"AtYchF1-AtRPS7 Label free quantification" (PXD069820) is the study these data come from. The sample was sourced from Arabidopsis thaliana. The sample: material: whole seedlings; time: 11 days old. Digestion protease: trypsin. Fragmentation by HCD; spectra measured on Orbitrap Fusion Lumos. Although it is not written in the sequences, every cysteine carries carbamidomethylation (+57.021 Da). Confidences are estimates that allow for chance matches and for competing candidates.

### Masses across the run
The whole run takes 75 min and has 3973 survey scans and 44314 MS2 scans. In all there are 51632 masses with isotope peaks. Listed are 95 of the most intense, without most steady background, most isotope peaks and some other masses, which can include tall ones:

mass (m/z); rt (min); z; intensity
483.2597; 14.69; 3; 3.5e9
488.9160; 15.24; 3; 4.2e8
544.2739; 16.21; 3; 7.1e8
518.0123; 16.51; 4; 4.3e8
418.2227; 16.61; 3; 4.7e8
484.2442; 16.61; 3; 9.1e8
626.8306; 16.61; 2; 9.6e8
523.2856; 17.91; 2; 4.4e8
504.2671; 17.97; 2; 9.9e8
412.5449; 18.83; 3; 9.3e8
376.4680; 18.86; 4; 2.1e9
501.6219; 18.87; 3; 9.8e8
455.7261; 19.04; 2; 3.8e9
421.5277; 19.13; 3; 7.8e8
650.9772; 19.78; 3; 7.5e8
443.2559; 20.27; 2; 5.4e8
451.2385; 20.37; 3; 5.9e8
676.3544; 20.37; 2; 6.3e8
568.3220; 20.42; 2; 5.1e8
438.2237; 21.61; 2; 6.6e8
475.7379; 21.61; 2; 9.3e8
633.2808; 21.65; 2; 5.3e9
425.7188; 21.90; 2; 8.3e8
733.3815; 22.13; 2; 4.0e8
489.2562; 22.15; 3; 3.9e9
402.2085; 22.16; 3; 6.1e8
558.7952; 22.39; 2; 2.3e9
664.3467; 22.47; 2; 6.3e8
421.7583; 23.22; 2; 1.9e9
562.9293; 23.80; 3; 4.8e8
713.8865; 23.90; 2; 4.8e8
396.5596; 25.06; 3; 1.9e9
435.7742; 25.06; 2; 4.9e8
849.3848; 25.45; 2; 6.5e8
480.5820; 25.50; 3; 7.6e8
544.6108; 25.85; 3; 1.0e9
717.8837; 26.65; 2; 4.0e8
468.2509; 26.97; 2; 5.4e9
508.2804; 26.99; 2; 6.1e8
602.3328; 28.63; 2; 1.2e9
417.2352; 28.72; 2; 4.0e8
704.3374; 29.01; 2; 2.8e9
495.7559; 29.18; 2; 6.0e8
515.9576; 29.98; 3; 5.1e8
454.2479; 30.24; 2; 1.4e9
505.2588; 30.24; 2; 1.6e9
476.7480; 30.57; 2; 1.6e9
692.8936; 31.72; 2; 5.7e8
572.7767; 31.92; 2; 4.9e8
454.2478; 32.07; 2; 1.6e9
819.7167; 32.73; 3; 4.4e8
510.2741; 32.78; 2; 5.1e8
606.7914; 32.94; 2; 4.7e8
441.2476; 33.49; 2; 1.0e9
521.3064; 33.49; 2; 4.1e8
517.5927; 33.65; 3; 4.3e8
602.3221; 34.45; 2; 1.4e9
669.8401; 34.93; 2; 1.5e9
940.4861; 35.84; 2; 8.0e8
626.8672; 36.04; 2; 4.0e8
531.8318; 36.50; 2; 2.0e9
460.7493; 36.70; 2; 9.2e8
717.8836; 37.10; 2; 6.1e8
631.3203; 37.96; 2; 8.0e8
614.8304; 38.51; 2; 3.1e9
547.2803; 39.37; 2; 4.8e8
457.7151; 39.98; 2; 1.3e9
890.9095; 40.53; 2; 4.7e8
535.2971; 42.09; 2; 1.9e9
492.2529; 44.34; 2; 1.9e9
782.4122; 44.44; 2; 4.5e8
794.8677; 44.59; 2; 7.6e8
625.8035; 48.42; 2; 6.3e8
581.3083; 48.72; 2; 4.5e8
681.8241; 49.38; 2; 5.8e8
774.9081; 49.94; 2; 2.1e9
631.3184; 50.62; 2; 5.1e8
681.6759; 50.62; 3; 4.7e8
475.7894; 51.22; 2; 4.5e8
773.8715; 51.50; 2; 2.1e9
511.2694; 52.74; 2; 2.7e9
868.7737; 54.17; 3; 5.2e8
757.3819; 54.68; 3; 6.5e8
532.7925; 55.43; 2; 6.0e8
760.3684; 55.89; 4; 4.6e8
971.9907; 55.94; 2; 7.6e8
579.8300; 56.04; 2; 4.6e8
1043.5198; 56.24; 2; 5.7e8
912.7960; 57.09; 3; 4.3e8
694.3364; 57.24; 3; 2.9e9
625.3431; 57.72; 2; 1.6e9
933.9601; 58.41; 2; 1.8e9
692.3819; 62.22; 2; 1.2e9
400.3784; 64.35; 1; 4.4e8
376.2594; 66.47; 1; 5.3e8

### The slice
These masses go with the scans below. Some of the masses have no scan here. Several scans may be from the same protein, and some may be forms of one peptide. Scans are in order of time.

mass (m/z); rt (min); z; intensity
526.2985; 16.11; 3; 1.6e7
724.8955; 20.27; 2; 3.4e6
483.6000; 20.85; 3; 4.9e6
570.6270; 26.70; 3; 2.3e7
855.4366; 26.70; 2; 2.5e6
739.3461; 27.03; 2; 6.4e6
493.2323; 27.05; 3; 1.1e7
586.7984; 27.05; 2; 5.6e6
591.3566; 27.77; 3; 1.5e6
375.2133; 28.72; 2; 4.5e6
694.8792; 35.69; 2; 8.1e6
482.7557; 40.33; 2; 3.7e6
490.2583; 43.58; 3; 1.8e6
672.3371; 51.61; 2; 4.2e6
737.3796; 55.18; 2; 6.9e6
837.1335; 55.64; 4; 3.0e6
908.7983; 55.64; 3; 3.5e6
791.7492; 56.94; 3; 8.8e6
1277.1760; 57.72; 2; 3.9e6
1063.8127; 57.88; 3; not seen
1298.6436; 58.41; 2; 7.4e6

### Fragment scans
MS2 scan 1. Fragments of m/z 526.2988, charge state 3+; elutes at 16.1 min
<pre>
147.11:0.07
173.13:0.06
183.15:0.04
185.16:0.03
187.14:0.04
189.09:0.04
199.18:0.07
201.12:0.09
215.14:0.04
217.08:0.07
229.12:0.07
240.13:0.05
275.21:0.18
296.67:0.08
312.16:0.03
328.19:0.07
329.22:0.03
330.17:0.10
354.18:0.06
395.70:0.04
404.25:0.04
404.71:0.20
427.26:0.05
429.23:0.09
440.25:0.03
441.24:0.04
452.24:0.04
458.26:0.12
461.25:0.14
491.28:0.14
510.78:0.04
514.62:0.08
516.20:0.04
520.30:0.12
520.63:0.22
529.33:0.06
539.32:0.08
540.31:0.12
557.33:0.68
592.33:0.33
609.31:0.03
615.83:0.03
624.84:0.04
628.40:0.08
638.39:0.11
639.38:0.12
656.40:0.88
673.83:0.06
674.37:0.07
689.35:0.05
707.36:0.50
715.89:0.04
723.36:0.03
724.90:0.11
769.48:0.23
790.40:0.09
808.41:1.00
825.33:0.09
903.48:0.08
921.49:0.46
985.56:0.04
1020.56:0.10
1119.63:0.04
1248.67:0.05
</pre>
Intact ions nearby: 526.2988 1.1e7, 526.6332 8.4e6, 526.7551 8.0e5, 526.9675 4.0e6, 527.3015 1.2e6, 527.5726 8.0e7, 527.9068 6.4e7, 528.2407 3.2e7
Best hit: KTVEVVLTDTSEKK
Est. probability: 99%
Assigned peaks: y1 = 147.11 | internal-TV-CO = 173.13 | internal-LT-CO = 187.14 | internal-TS = 189.09 | internal-TV = 201.12 | internal-LT = 215.14 | internal-TD = 217.08 | internal-VE = 229.12 | y2 = 275.21 | y5++ = 296.67 | internal-TVE-H2O = 312.16 | internal-VEV = 328.19 | b3 = 329.22 | internal-TVE = 330.17 | y6++ = 354.18 | y7-H2O++ = 395.70 | y3 = 404.25 | y7++ = 404.71 | b8-NH3++ = 427.26 | internal-TVEV = 429.23 | b4-H2O = 440.25 | b4-NH3 = 441.24 | y8-H2O++ = 452.24 | b4 = 458.26 | y8++ = 461.25 | y4 = 491.28 | y9++ = 510.78 | p-H2O+++ = 520.30 | p-NH3+++ = 520.63 | a5 = 529.33 | b5-H2O = 539.32 | b5-NH3 = 540.31 | b5 = 557.33 | y5 = 592.33 | y11-H2O++ = 615.83 | y11++ = 624.84 | a6 = 628.40 | b6-H2O = 638.39 | b6-NH3 = 639.38 | b6 = 656.40 | y12++ = 674.37 | y6-H2O = 689.35 | y6 = 707.36 | b13++ = 715.89 | y13++ = 724.90 | b7 = 769.48 | y7-H2O = 790.40 | y7 = 808.41 | y8-H2O = 903.48 | y8 = 921.49 | b9 = 985.56 | y9 = 1020.56 | y10 = 1119.63 | y11 = 1248.67

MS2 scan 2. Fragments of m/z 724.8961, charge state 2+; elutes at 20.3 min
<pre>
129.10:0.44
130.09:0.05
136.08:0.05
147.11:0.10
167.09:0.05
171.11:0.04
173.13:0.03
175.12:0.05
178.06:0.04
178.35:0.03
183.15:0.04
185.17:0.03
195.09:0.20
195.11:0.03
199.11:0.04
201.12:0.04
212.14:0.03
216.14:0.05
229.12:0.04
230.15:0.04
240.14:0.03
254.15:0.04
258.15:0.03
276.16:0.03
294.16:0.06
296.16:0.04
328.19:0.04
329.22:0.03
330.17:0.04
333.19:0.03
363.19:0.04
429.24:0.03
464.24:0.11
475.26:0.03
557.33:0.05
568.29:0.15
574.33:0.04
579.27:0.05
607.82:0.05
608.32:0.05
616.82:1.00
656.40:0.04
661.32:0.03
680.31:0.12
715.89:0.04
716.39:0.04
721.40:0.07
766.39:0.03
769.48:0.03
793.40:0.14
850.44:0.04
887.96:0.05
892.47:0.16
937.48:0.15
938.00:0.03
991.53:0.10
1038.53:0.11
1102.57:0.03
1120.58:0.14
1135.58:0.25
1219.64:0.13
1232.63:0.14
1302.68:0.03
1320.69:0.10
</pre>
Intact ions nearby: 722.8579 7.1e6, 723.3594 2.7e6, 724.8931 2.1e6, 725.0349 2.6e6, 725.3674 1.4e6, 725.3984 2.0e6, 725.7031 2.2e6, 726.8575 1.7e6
Relative to scan 1, the neutral mass is about 128.10 Da lighter. The peaks in common include that scan's b3, b5, b6, b7 and y1. Shifted by that mass: scan 1's y3 to 276.16 (y2 here), y4 to 363.19 (y3 here), y5 to 464.24 (y4 here), y6 to 579.27 (y5 here), y7 to 680.31 (y6 here).
Best hit: KTVEVVLTDTSEK
Est. probability: 99%
Assigned peaks: y1-H2O = 129.10 | y1-NH3 = 130.09 | y1 = 147.11 | b2-H2O = 212.14 | b2 = 230.15 | y2-H2O = 258.15 | y2 = 276.16 | internal-VEV = 328.19 | b3 = 329.22 | internal-TVE = 330.17 | y3 = 363.19 | internal-TVEV = 429.24 | y4 = 464.24 | b5 = 557.33 | y5 = 579.27 | b6 = 656.40 | y6 = 680.31 | p-H2O++ = 715.89 | p-NH3++ = 716.39 | b7 = 769.48 | y7 = 793.40 | y8 = 892.47 | y9 = 991.53 | y10-H2O = 1102.57 | y10 = 1120.58 | y11 = 1219.64 | b12 = 1302.68 | y12 = 1320.69

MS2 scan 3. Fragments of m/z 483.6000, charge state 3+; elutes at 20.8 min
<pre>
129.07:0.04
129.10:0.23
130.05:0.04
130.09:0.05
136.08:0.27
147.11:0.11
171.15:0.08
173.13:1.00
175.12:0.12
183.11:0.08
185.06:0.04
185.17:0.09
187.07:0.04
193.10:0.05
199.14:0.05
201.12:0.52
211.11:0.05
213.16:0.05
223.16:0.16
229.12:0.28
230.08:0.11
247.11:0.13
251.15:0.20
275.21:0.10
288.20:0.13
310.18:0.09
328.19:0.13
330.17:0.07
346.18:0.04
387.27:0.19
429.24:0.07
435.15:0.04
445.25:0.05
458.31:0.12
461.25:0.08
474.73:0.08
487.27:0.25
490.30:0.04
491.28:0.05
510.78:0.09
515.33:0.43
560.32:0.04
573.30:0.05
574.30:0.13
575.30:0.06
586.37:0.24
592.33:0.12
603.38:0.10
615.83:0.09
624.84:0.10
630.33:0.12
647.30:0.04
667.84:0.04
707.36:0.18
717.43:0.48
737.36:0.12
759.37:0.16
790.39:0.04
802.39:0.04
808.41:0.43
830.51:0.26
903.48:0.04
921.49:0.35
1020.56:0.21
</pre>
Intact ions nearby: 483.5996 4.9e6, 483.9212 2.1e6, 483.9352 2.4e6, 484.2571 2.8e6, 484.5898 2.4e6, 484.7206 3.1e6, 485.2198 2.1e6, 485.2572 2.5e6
Relative to scan 1, this peptide measures about 128.10 Da lighter. Shared peaks include that scan's y5, y6, y7, y8, y8++, y9, y9++ and y11++. Shifted by that mass: that scan's b3 to 201.12 (b2 here), b4 to 330.17 (b3 here), b5 to 429.24 (b4 here).
Best hit: TVEVVLTDTSEKK
Est. probability: 99%
Assigned peaks: y1-H2O = 129.10 | y1-NH3 = 130.09 | y1 = 147.11 | internal-VV-CO = 171.15 | a2 = 173.13 | b2-H2O = 183.11 | internal-VL-CO = 185.17 | internal-VV = 199.14 | b2 = 201.12 | internal-VE-H2O = 211.11 | internal-VL = 213.16 | internal-VE = 229.12 | y2 = 275.21 | internal-VEV-H2O = 310.18 | internal-VEV = 328.19 | b3 = 330.17 | b4 = 429.24 | y8++ = 461.25 | y4 = 491.28 | y9++ = 510.78 | y10++ = 560.32 | y5 = 592.33 | y11-H2O++ = 615.83 | y11++ = 624.84 | y6 = 707.36 | y7-H2O = 790.39 | y7 = 808.41 | y8-H2O = 903.48 | y8 = 921.49 | y9 = 1020.56
Probable co-eluting peptide: HLNITLTR [z=2] - y1 = 175.12 | b2 = 251.15 | y4 = 490.30 | y5 = 603.38 | y6 = 717.43 | y7 = 830.51

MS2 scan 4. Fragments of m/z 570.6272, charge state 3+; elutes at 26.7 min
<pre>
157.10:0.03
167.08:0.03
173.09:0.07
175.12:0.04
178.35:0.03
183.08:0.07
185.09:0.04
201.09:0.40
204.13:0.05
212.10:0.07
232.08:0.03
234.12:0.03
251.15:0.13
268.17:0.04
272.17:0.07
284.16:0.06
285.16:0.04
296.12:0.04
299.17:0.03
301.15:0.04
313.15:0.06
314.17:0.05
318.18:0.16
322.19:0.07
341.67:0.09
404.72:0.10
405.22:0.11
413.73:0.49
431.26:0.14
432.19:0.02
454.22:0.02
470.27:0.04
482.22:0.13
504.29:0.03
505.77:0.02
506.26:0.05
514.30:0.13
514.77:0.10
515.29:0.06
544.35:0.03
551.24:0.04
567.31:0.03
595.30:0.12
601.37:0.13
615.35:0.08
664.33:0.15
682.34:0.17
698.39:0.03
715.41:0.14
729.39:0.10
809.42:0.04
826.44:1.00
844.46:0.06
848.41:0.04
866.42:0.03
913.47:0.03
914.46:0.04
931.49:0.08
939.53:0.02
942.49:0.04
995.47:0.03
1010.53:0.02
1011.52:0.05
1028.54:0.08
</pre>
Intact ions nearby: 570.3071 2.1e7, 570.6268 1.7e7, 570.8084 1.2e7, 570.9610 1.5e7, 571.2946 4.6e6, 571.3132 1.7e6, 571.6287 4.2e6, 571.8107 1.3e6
Best hit: LHACISPSENGLINGK
Est. probability: 99%
Assigned peaks: internal-SP-CO = 157.10 | internal-SP-H2O = 167.08 | internal-SP = 185.09 | y2 = 204.13 | internal-AC = 232.08 | b2 = 251.15 | internal-NGL = 285.16 | y3-NH3 = 301.15 | y3 = 318.18 | b3 = 322.19 | b6++ = 341.67 | y8-H2O++ = 413.73 | y4 = 431.26 | internal-ACIS = 432.19 | a4 = 454.22 | b4 = 482.22 | y10-H2O++ = 505.77 | y10-NH3++ = 506.26 | y10++ = 514.77 | y5 = 544.35 | a5 = 567.31 | b5 = 595.30 | y6 = 601.37 | b6-H2O = 664.33 | b6 = 682.34 | y7-NH3 = 698.39 | y7 = 715.41 | y8-H2O = 826.44 | y8 = 844.46 | b8-H2O = 848.41 | b8 = 866.42 | y9-H2O = 913.47 | y9-NH3 = 914.46 | y9 = 931.49 | b9 = 995.47 | y10-H2O = 1010.53 | y10-NH3 = 1011.52 | y10 = 1028.54
Probable co-eluting peptide: EAIPNTPLER [z=2] - y1 = 175.12 | b2 = 201.09 | b3 = 314.17 | y4 = 514.30 | y5 = 615.35 | y6 = 729.39 | y8 = 939.53

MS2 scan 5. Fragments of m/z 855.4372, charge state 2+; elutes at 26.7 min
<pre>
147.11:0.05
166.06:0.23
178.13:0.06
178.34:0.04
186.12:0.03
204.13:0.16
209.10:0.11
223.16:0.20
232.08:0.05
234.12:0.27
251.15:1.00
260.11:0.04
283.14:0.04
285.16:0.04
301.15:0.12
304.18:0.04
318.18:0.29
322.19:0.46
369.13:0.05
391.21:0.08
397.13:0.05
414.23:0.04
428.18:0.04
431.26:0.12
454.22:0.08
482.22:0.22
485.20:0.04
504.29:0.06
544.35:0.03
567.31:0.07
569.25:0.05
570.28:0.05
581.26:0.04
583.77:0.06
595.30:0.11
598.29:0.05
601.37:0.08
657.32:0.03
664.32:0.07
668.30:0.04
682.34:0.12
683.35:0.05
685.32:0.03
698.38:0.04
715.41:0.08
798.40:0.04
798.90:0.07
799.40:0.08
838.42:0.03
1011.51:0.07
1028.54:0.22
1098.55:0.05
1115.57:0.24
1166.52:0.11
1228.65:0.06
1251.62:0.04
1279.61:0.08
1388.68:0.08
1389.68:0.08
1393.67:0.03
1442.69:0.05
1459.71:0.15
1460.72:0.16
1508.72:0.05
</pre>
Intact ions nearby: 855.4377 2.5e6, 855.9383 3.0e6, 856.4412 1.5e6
The same neutral mass as scan 4, at another charge and at about the same time. Recurring here: that scan's b6, y2, y3, y4, y5, y6, y7 and y10.
Best hit: LHACISPSENGLINGK
Est. probability: 99%
Assigned peaks: y1 = 147.11 | y2-H2O = 186.12 | y2 = 204.13 | internal-HA = 209.10 | a2 = 223.16 | internal-AC = 232.08 | b2 = 251.15 | internal-NGL = 285.16 | y3-NH3 = 301.15 | b3-H2O = 304.18 | y3 = 318.18 | b3 = 322.19 | internal-HAC = 369.13 | y4-NH3 = 414.23 | internal-PSEN = 428.18 | y4 = 431.26 | a4 = 454.22 | b4 = 482.22 | internal-PSENG = 485.20 | y5 = 544.35 | a5 = 567.31 | b11++ = 583.77 | b5 = 595.30 | internal-PSENGL = 598.29 | y6 = 601.37 | b6-H2O = 664.32 | b6 = 682.34 | y7-NH3 = 698.38 | y7 = 715.41 | y15++ = 798.90 | y15++ M+1 = 799.40 | y10-NH3 = 1011.51 | y10 = 1028.54 | y11-NH3 = 1098.55 | y11 = 1115.57 | b11 = 1166.52 | y12 = 1228.65 | a12 = 1251.62 | b12 = 1279.61 | y13 = 1388.68 | y13 M+1 = 1389.68 | y14-NH3 = 1442.69 | y14 = 1459.71 | y14 M+1 = 1460.72

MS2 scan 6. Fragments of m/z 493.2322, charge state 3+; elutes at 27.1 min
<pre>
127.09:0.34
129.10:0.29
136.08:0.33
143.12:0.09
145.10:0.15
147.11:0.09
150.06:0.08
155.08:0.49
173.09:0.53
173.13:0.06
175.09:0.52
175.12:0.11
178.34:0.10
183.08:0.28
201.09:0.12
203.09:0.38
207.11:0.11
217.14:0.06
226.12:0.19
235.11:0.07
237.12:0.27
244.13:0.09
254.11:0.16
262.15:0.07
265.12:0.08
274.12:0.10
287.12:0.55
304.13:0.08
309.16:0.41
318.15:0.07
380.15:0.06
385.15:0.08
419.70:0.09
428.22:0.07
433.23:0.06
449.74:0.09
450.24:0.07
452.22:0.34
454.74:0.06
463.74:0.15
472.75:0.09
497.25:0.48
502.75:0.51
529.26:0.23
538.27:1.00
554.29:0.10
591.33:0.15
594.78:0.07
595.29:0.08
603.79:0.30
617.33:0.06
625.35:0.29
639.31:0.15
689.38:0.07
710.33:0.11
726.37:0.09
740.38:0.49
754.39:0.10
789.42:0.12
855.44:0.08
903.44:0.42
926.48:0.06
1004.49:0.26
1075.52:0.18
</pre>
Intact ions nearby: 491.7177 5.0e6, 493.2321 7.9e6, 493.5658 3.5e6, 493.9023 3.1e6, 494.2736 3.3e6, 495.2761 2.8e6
Best hit: EAAMATYDKPIHM
Est. probability: 99%
Assigned peaks: Imm-Y = 136.08 | y1 = 150.06 | a2 = 173.09 | internal-AM-CO = 175.09 | b2-H2O = 183.08 | b2 = 201.09 | internal-AM = 203.09 | internal-TY-CO = 237.12 | a3 = 244.13 | b3-H2O = 254.11 | internal-TY = 265.12 | internal-AAM = 274.12 | y2 = 287.12 | internal-MAT = 304.13 | internal-TYD = 380.15 | b4-H2O = 385.15 | y7++ = 452.22 | y4 = 497.25 | y8++ = 502.75 | y9-H2O++ = 529.26 | y9++ = 538.27 | y10-H2O++ = 594.78 | y10++ = 603.79 | y5 = 625.35 | y11++ = 639.31 | y6 = 740.38 | y7 = 903.44 | y8 = 1004.49 | y9 = 1075.52

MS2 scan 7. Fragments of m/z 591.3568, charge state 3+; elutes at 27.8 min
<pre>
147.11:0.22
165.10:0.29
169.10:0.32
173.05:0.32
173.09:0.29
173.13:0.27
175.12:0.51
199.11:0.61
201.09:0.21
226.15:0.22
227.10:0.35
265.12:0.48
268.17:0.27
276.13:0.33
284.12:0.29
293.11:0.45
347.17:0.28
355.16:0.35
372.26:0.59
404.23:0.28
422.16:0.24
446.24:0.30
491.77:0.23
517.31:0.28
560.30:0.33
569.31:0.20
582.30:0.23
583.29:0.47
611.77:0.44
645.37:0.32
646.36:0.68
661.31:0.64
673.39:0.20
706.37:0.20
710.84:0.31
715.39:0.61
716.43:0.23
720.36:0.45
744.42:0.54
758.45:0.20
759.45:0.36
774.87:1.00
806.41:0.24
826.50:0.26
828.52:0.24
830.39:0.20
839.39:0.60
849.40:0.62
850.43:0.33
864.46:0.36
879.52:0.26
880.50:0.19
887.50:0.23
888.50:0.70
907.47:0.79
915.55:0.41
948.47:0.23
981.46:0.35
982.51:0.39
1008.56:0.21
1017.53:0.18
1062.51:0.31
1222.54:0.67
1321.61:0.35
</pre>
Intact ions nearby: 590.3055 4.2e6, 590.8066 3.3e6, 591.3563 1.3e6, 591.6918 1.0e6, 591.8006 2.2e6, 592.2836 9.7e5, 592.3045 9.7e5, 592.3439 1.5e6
Best hit: KIVSSTGALSLTEIPKK
Est. probability: 90%
Assigned peaks: y1 = 147.11 | y3 = 372.26 | b7 = 673.39 | a8 = 716.43 | b8 = 744.42 | y7 = 828.52 | y8 = 915.55
Probable co-eluting peptide: YEELQITAGR [z=2] - y1 = 175.12 | b2 = 293.11 | y4 = 404.23 | b3 = 422.16 | y5 = 517.31 | y6 = 645.37 | y7 = 758.45 | y8 = 887.50 | b8 = 948.47

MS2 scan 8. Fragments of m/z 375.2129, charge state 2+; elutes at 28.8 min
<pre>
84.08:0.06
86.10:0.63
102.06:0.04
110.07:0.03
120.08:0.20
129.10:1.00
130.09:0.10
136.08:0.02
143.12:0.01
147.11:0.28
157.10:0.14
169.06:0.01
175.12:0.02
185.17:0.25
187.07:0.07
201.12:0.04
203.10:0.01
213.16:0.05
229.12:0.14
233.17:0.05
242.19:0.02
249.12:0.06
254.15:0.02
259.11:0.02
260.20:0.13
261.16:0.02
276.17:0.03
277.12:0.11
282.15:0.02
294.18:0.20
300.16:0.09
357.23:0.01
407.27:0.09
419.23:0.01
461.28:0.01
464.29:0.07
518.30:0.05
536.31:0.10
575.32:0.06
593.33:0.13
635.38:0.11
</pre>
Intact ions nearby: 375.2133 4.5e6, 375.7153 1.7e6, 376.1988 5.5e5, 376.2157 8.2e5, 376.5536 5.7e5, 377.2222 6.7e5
Best hit: GVEGLFK
Est. probability: 80%
Other possibilities: GVGEFLK (15%)
More than one sequence is compatible with the scan.
Assigned peaks (best match): Imm-K-NH3 = 84.08 | Imm-L/I = 86.10 | Imm-E = 102.06 | Imm-F = 120.08 | a2 = 129.10 | y1-NH3 = 130.09 | y1 = 147.11 | b2 = 157.10 | internal-EG-H2O = 169.06 | internal-EG = 187.07 | internal-VE-CO = 201.12 | internal-VE = 229.12 | internal-LF-CO = 233.17 | internal-LF = 261.16 | y2-H2O = 276.17 | internal-EGL-H2O = 282.15 | y2 = 294.18 | internal-EGL = 300.16 | y3 = 407.27 | y4 = 464.29 | y5-H2O = 575.32 | y5 = 593.33

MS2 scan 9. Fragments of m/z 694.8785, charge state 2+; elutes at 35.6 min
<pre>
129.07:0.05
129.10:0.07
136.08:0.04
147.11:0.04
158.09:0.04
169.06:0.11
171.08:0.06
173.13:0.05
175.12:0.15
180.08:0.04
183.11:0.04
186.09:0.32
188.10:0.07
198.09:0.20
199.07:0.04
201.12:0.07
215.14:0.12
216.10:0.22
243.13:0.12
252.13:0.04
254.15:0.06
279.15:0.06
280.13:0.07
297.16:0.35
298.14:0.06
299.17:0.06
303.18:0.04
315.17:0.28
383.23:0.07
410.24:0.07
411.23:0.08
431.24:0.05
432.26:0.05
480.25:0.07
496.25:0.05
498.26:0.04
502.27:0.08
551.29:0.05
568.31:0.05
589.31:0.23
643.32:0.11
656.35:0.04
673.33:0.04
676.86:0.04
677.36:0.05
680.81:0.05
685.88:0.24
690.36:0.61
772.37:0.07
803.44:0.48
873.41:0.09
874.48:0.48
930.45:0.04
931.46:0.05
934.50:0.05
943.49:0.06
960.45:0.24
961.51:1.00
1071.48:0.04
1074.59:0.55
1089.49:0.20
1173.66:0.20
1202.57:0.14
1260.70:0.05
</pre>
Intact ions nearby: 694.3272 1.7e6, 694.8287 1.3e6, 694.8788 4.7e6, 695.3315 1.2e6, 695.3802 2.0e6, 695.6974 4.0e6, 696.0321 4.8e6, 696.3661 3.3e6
Best hit: QSVLSAITSAQQR
Est. probability: 99%
Assigned peaks: y1-NH3 = 158.09 | internal-LS-CO = 173.13 | y1 = 175.12 | internal-LS-H2O = 183.11 | a2 = 188.10 | b2-H2O = 198.09 | b2-NH3 = 199.07 | internal-LS = 201.12 | internal-IT = 215.14 | b2 = 216.10 | b3-H2O = 297.16 | b3-NH3 = 298.14 | y2 = 303.18 | b3 = 315.17 | b4-H2O = 410.24 | b4-NH3 = 411.23 | y3 = 431.24 | b5-NH3 = 498.26 | y4 = 502.27 | b6-H2O = 568.31 | y5 = 589.31 | y6-NH3 = 673.33 | p-H2O++ = 685.88 | y6 = 690.36 | y7 = 803.44 | y8 = 874.48 | y9 = 961.51 | y10 = 1074.59 | y11 = 1173.66 | y12 = 1260.70

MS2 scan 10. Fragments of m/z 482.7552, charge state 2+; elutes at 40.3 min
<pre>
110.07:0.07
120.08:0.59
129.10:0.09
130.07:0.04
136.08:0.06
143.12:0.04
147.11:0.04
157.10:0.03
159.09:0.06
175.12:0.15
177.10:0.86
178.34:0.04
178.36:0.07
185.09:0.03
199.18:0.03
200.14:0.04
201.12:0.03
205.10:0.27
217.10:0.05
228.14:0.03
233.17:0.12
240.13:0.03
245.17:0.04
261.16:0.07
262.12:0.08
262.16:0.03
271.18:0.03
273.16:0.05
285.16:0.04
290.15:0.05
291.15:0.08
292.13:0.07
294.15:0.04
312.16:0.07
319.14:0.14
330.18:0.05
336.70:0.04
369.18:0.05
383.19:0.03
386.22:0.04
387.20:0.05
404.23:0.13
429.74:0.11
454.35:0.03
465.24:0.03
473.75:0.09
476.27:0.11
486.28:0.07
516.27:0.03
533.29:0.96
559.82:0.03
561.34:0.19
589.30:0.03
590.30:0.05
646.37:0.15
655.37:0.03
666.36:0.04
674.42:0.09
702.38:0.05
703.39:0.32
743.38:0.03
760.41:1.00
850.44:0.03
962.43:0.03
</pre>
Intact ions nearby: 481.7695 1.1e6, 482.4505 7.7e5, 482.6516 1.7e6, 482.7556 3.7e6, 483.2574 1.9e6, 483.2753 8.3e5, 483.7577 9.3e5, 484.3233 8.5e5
Best hit: GFGGIGGMLR
Est. probability: 99%
Assigned peaks: Imm-F = 120.08 | y1 = 175.12 | a2 = 177.10 | b2 = 205.10 | internal-GGI = 228.14 | b3 = 262.12 | y2-NH3 = 271.18 | internal-GGIG = 285.16 | a4 = 291.15 | b4 = 319.14 | p-H2O++ = 473.75 | y4 = 476.27 | y5 = 533.29 | y6 = 646.37 | y7 = 703.39 | y8 = 760.41

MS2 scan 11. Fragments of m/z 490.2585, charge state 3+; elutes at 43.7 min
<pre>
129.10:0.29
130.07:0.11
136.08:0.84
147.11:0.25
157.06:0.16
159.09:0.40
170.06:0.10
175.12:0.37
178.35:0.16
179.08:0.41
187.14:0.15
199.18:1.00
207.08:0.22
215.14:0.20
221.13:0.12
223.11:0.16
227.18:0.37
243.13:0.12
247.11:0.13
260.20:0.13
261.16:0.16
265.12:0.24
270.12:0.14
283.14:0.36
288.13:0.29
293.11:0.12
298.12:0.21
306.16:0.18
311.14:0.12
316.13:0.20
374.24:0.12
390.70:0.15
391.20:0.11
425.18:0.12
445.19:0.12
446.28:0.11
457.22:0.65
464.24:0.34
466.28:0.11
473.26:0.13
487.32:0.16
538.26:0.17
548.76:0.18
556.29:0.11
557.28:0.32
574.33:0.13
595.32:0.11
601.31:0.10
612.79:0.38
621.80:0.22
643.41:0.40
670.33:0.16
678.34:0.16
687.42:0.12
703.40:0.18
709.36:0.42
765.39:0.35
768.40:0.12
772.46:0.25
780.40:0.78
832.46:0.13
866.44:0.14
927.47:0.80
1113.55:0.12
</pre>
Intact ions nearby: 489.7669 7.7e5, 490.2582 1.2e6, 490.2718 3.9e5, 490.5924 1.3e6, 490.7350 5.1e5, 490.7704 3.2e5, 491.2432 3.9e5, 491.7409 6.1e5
Best hit: LLEWFANEYKR
Est. probability: 99%
Assigned peaks: Imm-Y = 136.08 | Imm-W = 159.09 | y1 = 175.12 | a2 = 199.18 | internal-LE-CO = 215.14 | b2 = 227.18 | internal-LE = 243.13 | internal-EY-CO = 265.12 | internal-EW-CO = 288.13 | internal-EY = 293.11 | internal-EW-H2O = 298.12 | internal-EW = 316.13 | y6++ = 390.70 | y7++ = 464.24 | y3 = 466.28 | y8-NH3++ = 548.76 | y8++ = 557.28 | y4 = 595.32 | y9-H2O++ = 612.79 | y9++ = 621.80 | y10++ = 678.34 | y5 = 709.36 | y6 = 780.40 | y7 = 927.47 | y8 = 1113.55

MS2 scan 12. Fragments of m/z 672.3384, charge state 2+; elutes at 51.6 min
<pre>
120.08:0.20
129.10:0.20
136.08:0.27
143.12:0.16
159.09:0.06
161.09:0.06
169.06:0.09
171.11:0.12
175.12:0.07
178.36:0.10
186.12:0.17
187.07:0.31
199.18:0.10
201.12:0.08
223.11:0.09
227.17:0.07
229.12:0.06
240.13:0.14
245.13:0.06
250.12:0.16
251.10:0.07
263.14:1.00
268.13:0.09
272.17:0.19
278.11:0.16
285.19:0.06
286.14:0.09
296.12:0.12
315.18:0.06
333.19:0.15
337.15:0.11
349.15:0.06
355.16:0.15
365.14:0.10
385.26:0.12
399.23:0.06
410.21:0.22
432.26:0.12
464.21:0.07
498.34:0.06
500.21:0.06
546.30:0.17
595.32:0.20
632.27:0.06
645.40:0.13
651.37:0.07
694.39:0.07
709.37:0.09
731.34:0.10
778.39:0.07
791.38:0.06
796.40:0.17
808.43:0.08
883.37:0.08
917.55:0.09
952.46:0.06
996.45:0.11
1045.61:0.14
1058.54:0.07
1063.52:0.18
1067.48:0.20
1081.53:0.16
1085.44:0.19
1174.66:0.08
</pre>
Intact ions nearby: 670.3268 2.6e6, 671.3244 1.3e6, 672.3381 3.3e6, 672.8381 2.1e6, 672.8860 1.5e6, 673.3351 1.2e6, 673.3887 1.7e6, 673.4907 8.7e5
Best hit: EGVSYNVGKFPF
Est. probability: 99%
Assigned peaks: Imm-F = 120.08 | Imm-Y = 136.08 | b2-H2O = 169.06 | internal-GK = 186.12 | b2 = 187.07 | internal-SY-CO = 223.11 | y2-H2O = 245.13 | internal-YN-CO = 250.12 | internal-SY = 251.10 | y2 = 263.14 | b3-H2O = 268.13 | internal-YN = 278.11 | internal-VGK = 285.19 | b3 = 286.14 | internal-GKF = 333.19 | b4-H2O = 355.16 | internal-SYN = 365.14 | internal-NVGK = 399.23 | y3 = 410.21 | internal-VGKF = 432.26 | internal-VSYN = 464.21 | y5 = 595.32 | y6 = 694.39 | b7-H2O = 731.34 | y7 = 808.43 | y9 = 1058.54 | b10-H2O = 1063.52 | b10 = 1081.53

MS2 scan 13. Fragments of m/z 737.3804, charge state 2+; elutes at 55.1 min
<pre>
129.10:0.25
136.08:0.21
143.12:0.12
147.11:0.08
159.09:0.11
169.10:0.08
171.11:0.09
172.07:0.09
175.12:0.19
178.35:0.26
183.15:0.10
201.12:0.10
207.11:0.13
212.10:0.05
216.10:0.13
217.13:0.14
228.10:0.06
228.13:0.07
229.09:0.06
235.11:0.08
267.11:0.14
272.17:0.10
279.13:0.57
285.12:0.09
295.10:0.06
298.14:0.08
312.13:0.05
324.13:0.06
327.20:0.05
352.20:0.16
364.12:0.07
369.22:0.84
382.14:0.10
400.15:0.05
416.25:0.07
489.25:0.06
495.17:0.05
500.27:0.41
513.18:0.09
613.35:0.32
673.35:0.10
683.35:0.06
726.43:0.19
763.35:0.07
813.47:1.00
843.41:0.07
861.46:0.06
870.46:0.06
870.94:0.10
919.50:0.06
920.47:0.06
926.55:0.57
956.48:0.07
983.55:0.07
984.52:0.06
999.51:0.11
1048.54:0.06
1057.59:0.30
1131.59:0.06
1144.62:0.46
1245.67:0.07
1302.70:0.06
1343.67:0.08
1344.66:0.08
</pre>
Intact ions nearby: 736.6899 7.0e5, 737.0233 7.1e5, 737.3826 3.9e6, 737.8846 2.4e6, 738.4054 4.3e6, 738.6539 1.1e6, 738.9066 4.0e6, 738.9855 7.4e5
Best hit: GNGTSMISLIMPPR
Est. probability: 99%
Assigned peaks: b2 = 172.07 | y1 = 175.12 | internal-IS = 201.12 | b3 = 229.09 | y2 = 272.17 | b4-H2O = 312.13 | y3-NH3 = 352.20 | y3 = 369.22 | b5-NH3 = 400.15 | y4 = 500.27 | y5 = 613.35 | y6 = 726.43 | y7 = 813.47 | b9-H2O = 843.41 | y8 = 926.55 | b10-H2O = 956.48 | y9 = 1057.59 | y10 = 1144.62 | y11 = 1245.67 | y12 = 1302.70

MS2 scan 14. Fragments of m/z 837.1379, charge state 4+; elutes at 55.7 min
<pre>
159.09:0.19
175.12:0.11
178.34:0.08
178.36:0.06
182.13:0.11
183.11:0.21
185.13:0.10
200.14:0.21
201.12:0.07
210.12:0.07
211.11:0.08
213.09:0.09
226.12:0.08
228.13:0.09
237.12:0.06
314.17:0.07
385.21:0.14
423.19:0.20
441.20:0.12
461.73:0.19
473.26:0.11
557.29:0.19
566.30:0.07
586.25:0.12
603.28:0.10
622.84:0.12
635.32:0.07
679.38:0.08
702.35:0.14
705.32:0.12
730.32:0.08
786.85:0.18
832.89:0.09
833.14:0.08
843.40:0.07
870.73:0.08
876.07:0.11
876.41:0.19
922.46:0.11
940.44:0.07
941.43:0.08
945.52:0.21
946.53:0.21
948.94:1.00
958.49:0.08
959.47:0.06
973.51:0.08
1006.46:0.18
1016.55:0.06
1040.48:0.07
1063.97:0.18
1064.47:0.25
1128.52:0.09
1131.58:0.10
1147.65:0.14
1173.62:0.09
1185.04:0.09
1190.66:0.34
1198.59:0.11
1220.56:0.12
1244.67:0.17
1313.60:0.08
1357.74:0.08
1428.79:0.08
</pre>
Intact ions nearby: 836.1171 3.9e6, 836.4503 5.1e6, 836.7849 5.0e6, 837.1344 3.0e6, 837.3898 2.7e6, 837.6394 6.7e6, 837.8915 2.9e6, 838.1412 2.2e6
Best hit: QVETYVWANKDDPNLYGEWDFEEWRR
Est. probability: 90%
Assigned peaks: Imm-W = 159.09 | y1 = 175.12 | a2 = 200.14 | b2-H2O = 210.12 | b2-NH3 = 211.11 | internal-DP = 213.09 | b2 = 228.13 | b4-NH3 = 441.20 | y6++ = 461.73 | b5-H2O = 603.28 | b6-H2O = 702.35 | y10++ = 705.32 | y11++ = 786.85 | p-NH3++++ = 832.89 | p-NH3++++ M+1 = 833.14 | y12++ = 843.40 | y20+++ = 876.07 | y20+++ M+1 = 876.41 | y6 = 922.46 | y14++ = 948.94 | b8-H2O = 959.47 | y15++ = 1006.46 | y16++ = 1063.97 | y16++ M+1 = 1064.47 | y18++ = 1185.04 | y19++ = 1220.56 | y20++ = 1313.60

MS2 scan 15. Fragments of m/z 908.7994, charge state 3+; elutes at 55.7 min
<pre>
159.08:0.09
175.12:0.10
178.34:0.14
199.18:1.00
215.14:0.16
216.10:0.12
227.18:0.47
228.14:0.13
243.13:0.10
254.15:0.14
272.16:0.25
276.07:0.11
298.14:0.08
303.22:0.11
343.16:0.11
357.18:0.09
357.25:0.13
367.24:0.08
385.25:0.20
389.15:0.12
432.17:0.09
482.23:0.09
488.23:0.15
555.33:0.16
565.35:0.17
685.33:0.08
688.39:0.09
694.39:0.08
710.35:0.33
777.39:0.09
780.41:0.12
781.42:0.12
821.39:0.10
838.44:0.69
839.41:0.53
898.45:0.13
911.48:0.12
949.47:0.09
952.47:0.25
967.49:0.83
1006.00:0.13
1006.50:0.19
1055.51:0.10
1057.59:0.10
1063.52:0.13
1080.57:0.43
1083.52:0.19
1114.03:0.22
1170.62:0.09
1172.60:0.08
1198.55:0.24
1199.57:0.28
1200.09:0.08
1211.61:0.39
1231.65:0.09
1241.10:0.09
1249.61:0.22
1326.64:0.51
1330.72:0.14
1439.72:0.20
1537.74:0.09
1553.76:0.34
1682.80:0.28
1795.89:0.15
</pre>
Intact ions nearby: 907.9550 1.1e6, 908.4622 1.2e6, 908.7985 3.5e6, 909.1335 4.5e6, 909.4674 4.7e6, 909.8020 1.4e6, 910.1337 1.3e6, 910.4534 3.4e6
Best hit: ILTGLTDSQLENLDMIEGSEYVRK
Est. probability: 99%
Assigned peaks: internal-TG = 159.08 | a2 = 199.18 | internal-LT = 215.14 | internal-SQ = 216.10 | b2 = 227.18 | internal-NL = 228.14 | internal-LE = 243.13 | internal-LTG-H2O = 254.15 | internal-LTG = 272.16 | y2 = 303.22 | internal-NLD = 343.16 | internal-LEN = 357.18 | a4 = 357.25 | b4-H2O = 367.24 | b4 = 385.25 | internal-TDSQ = 432.17 | y4 = 565.35 | y5 = 694.39 | y13++ = 777.39 | y6 = 781.42 | y7 = 838.44 | y15++ = 898.45 | b9-H2O = 911.48 | y8-H2O = 949.47 | y8 = 967.49 | y17++ = 1006.00 | y17++ M+1 = 1006.50 | y18++ = 1063.52 | y9 = 1080.57 | y19++ = 1114.03 | y10 = 1211.61 | y22-NH3++ = 1241.10 | y22++ = 1249.61 | y11 = 1326.64 | y12 = 1439.72 | y13 = 1553.76 | y14 = 1682.80 | y15 = 1795.89

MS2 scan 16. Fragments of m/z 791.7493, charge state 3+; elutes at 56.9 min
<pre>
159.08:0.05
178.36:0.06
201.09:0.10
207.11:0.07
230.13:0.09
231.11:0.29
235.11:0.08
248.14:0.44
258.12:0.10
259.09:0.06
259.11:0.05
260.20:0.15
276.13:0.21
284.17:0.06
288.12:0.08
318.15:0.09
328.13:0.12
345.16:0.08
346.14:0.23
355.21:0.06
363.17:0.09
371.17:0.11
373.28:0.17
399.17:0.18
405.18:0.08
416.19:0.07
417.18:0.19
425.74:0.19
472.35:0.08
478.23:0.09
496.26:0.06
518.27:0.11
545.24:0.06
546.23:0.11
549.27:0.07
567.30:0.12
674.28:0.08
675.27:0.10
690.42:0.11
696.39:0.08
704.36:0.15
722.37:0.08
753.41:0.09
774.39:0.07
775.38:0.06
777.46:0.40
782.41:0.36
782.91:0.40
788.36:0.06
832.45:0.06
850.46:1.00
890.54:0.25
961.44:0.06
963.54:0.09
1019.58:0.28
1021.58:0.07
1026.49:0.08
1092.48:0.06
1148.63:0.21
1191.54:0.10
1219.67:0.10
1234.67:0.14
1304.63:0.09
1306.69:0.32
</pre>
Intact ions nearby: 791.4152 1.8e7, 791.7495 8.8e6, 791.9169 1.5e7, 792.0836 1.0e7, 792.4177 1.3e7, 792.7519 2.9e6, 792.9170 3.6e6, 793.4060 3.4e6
Best hit: FSTNVSGVYAIGDVIPGPMLAHK
Est. probability: 90%
Assigned peaks: a2 = 207.11 | b2 = 235.11 | y2 = 284.17 | b3-H2O = 318.15 | y3 = 355.21 | y8++ = 425.74 | internal-PGPML = 496.26 | b5 = 549.27 | internal-PGPMLA = 567.30 | y6 = 696.39 | y7 = 753.41 | b8-H2O = 774.39 | y15-NH3++ = 782.91 | y16-NH3++ = 832.45 | y8 = 850.46 | y9 = 963.54 | b10 = 1026.49 | y12 = 1234.67

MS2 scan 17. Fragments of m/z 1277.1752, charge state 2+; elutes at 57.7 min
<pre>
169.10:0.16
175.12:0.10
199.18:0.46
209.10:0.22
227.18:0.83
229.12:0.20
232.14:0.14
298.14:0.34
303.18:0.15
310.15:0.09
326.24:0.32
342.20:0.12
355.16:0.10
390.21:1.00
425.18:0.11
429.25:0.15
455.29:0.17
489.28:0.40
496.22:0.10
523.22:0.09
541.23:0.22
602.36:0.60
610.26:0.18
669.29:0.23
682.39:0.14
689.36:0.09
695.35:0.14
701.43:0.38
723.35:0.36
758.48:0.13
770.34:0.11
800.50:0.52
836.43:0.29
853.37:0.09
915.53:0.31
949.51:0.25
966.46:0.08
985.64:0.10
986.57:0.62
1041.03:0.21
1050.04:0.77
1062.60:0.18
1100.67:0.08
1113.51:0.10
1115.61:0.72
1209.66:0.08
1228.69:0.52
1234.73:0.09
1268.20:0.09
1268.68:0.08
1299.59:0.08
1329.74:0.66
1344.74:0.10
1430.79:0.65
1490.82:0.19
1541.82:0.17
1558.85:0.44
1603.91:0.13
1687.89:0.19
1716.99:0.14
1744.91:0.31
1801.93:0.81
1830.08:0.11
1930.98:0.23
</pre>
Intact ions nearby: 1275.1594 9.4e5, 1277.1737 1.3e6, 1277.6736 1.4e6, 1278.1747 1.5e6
Best hit: LIVEPAEGGEQTTLEADVVLVSAGR
Est. probability: 99%
Assigned peaks: internal-PA = 169.10 | y1 = 175.12 | a2 = 199.18 | b2 = 227.18 | internal-VE = 229.12 | y2 = 232.14 | internal-EPA = 298.14 | y3 = 303.18 | b3 = 326.24 | internal-IVE = 342.20 | internal-PAEG = 355.16 | y4 = 390.21 | b4 = 455.29 | y5 = 489.28 | internal-PAEGGE = 541.23 | y6 = 602.36 | y7 = 701.43 | y8 = 800.50 | y9 = 915.53 | y10 = 986.57 | y21-H2O++ = 1041.03 | y21++ = 1050.04 | y11 = 1115.61 | y12 = 1228.69 | y13 = 1329.74 | y14 = 1430.79 | y15-NH3 = 1541.82 | y15 = 1558.85 | y16 = 1687.89 | y17 = 1744.91 | y18 = 1801.93 | y19 = 1930.98

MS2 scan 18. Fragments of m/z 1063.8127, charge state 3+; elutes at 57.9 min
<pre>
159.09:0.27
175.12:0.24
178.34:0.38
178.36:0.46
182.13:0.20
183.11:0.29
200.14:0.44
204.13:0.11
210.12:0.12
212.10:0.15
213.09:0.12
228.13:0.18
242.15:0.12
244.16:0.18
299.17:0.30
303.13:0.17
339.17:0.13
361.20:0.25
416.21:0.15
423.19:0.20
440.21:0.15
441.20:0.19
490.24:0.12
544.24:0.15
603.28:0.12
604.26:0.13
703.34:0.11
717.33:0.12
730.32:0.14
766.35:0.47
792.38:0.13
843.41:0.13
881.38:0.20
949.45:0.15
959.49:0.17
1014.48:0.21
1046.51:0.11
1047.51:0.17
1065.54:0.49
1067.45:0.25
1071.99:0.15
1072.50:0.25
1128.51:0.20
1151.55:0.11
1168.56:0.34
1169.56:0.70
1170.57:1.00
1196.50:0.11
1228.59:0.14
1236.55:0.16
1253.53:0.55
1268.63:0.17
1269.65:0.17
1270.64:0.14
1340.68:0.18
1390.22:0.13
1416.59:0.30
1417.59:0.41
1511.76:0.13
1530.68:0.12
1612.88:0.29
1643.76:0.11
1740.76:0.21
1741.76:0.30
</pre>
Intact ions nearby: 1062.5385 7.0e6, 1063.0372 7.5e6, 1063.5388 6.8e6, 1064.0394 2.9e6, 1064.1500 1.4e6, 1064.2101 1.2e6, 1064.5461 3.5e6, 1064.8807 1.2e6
Compared with scan 14, this peptide measures about 156.11 Da lighter. Recurring here: that scan's b2 and y1. Shifted by that mass: scan 14's y6 to 766.35 (y5 here).
Best hit: QVETYVWANKDDPNLYGEWDFEEWR
Est. probability: 90%
Assigned peaks: Imm-W = 159.09 | y1 = 175.12 | a2 = 200.14 | b2-H2O = 210.12 | b2 = 228.13 | b3-H2O = 339.17 | y2 = 361.20 | b4-H2O = 440.21 | y3 = 490.24 | b5-H2O = 603.28 | b5-NH3 = 604.26 | y5 = 766.35 | y6 = 881.38 | y7 = 1067.45 | y8 = 1196.50 | y9 = 1253.53 | y10 = 1416.59 | y10 M+1 = 1417.59 | y13 = 1740.76 | y13 M+1 = 1741.76

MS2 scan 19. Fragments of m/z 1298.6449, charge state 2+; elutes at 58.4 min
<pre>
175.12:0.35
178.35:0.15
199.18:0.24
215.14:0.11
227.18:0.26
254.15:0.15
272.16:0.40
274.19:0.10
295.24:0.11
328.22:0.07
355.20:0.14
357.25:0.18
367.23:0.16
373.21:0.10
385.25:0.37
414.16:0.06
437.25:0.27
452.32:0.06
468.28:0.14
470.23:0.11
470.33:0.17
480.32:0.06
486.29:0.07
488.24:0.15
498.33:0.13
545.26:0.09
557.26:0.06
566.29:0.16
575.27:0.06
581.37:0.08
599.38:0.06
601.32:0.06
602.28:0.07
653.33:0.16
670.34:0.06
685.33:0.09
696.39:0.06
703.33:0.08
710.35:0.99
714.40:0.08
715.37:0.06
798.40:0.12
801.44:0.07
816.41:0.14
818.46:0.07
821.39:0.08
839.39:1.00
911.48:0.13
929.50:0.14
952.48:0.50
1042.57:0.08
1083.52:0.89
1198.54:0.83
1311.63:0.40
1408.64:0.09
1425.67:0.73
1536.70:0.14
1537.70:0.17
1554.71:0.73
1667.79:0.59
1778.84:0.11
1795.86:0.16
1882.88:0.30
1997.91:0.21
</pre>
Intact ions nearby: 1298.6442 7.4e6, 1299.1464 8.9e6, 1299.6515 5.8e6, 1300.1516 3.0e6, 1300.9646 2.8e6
Compared with scan 15, this peptide measures about 128.10 Da lighter. Recurring here: that scan's b2 and b4. Moved by the same mass: that scan's y2 to 175.12 (y1 here), y4 to 437.25 (y3 here), y5 to 566.29 (y4 here), y6 to 653.33 (y5 here), y7 to 710.35 (y6 here).
Best hit: ILTGLTDSQLENLDMIEGSEYVR
Est. probability: 99%
Assigned peaks: y1 = 175.12 | a2 = 199.18 | internal-LT = 215.14 | b2 = 227.18 | internal-LTG-H2O = 254.15 | internal-LTG = 272.16 | y2 = 274.19 | b3 = 328.22 | a4 = 357.25 | b4-H2O = 367.23 | internal-TGLT = 373.21 | b4 = 385.25 | y3 = 437.25 | a5 = 470.33 | b5-H2O = 480.32 | b5 = 498.33 | y4 = 566.29 | b6-H2O = 581.37 | b6 = 599.38 | y5 = 653.33 | b7-H2O = 696.39 | y6 = 710.35 | b7 = 714.40 | b8 = 801.44 | y7-H2O = 821.39 | y7 = 839.39 | b9-H2O = 911.48 | b9 = 929.50 | y8 = 952.48 | y9 = 1083.52 | y10 = 1198.54 | y11 = 1311.63 | y12-NH3 = 1408.64 | y12 = 1425.67 | y13-H2O = 1536.70 | y13-H2O M+1 = 1537.70 | y13 = 1554.71 | y14 = 1667.79 | y15-NH3 = 1778.84 | y15 = 1795.86 | y16 = 1882.88 | y17 = 1997.91

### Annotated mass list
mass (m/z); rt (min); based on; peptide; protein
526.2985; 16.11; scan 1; KTVEVVLTDTSEKK; AIG2B
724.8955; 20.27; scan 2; KTVEVVLTDTSEK; AIG2B
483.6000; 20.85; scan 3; TVEVVLTDTSEKK; AIG2B
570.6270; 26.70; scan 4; LHACISPSENGLINGK; AIG2B
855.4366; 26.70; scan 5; LHACISPSENGLINGK; AIG2B
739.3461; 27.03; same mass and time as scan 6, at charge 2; EAAMATYDKPIHM; LPD2
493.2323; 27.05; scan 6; EAAMATYDKPIHM; LPD2
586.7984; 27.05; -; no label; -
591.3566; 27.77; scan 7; KIVSSTGALSLTEIPKK; LPD2
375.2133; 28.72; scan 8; GVEGLFK (uncertain); LPD2, if the peptide is right
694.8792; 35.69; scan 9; QSVLSAITSAQQR; ERF1-2 (or a close relative)
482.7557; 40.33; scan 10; GFGGIGGMLR; ERF1-2
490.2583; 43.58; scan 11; LLEWFANEYKR; ERF1-2 (or a close relative)
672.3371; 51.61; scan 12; EGVSYNVGKFPF; LPD2
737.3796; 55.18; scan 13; GNGTSMISLIMPPR; ERF1-2 (or a close relative)
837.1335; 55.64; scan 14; QVETYVWANKDDPNLYGEWDFEEWRR; AIG2B
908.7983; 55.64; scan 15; ILTGLTDSQLENLDMIEGSEYVRK; AIG2B
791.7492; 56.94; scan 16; FSTNVSGVYAIGDVIPGPMLAHK; LPD2
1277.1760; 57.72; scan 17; LIVEPAEGGEQTTLEADVVLVSAGR; LPD2
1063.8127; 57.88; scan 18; QVETYVWANKDDPNLYGEWDFEEWR; AIG2B
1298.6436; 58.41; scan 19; ILTGLTDSQLENLDMIEGSEYVR; AIG2B

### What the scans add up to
- Scans 1, 2, 3, 4, 5, 14, 15, 18 and 19: 8 peptides of Protein AIG2 B (AIG2B, Q9MBH2). These scans cover residues 51-129 of its 169 residues.
- Scans 6, 7, 12, 16 and 17: 5 peptides of Dihydrolipoyl dehydrogenase 2, mitochondrial (LPD2, Q9M5K2). These scans cover residues 200-216, 290-314, 342-364, 411-422 and 495-507 of its 507 residues. Scan 8 may belong here too.
- Scans 9, 10, 11 and 13: 4 peptides of Eukaryotic peptide chain release factor subunit 1-2 (ERF1-2, Q9LPV8). These scans cover residues 26-39, 66-78, 373-383 and 404-413 of its 434 residues. 3 of the peptides could also come from a close relative.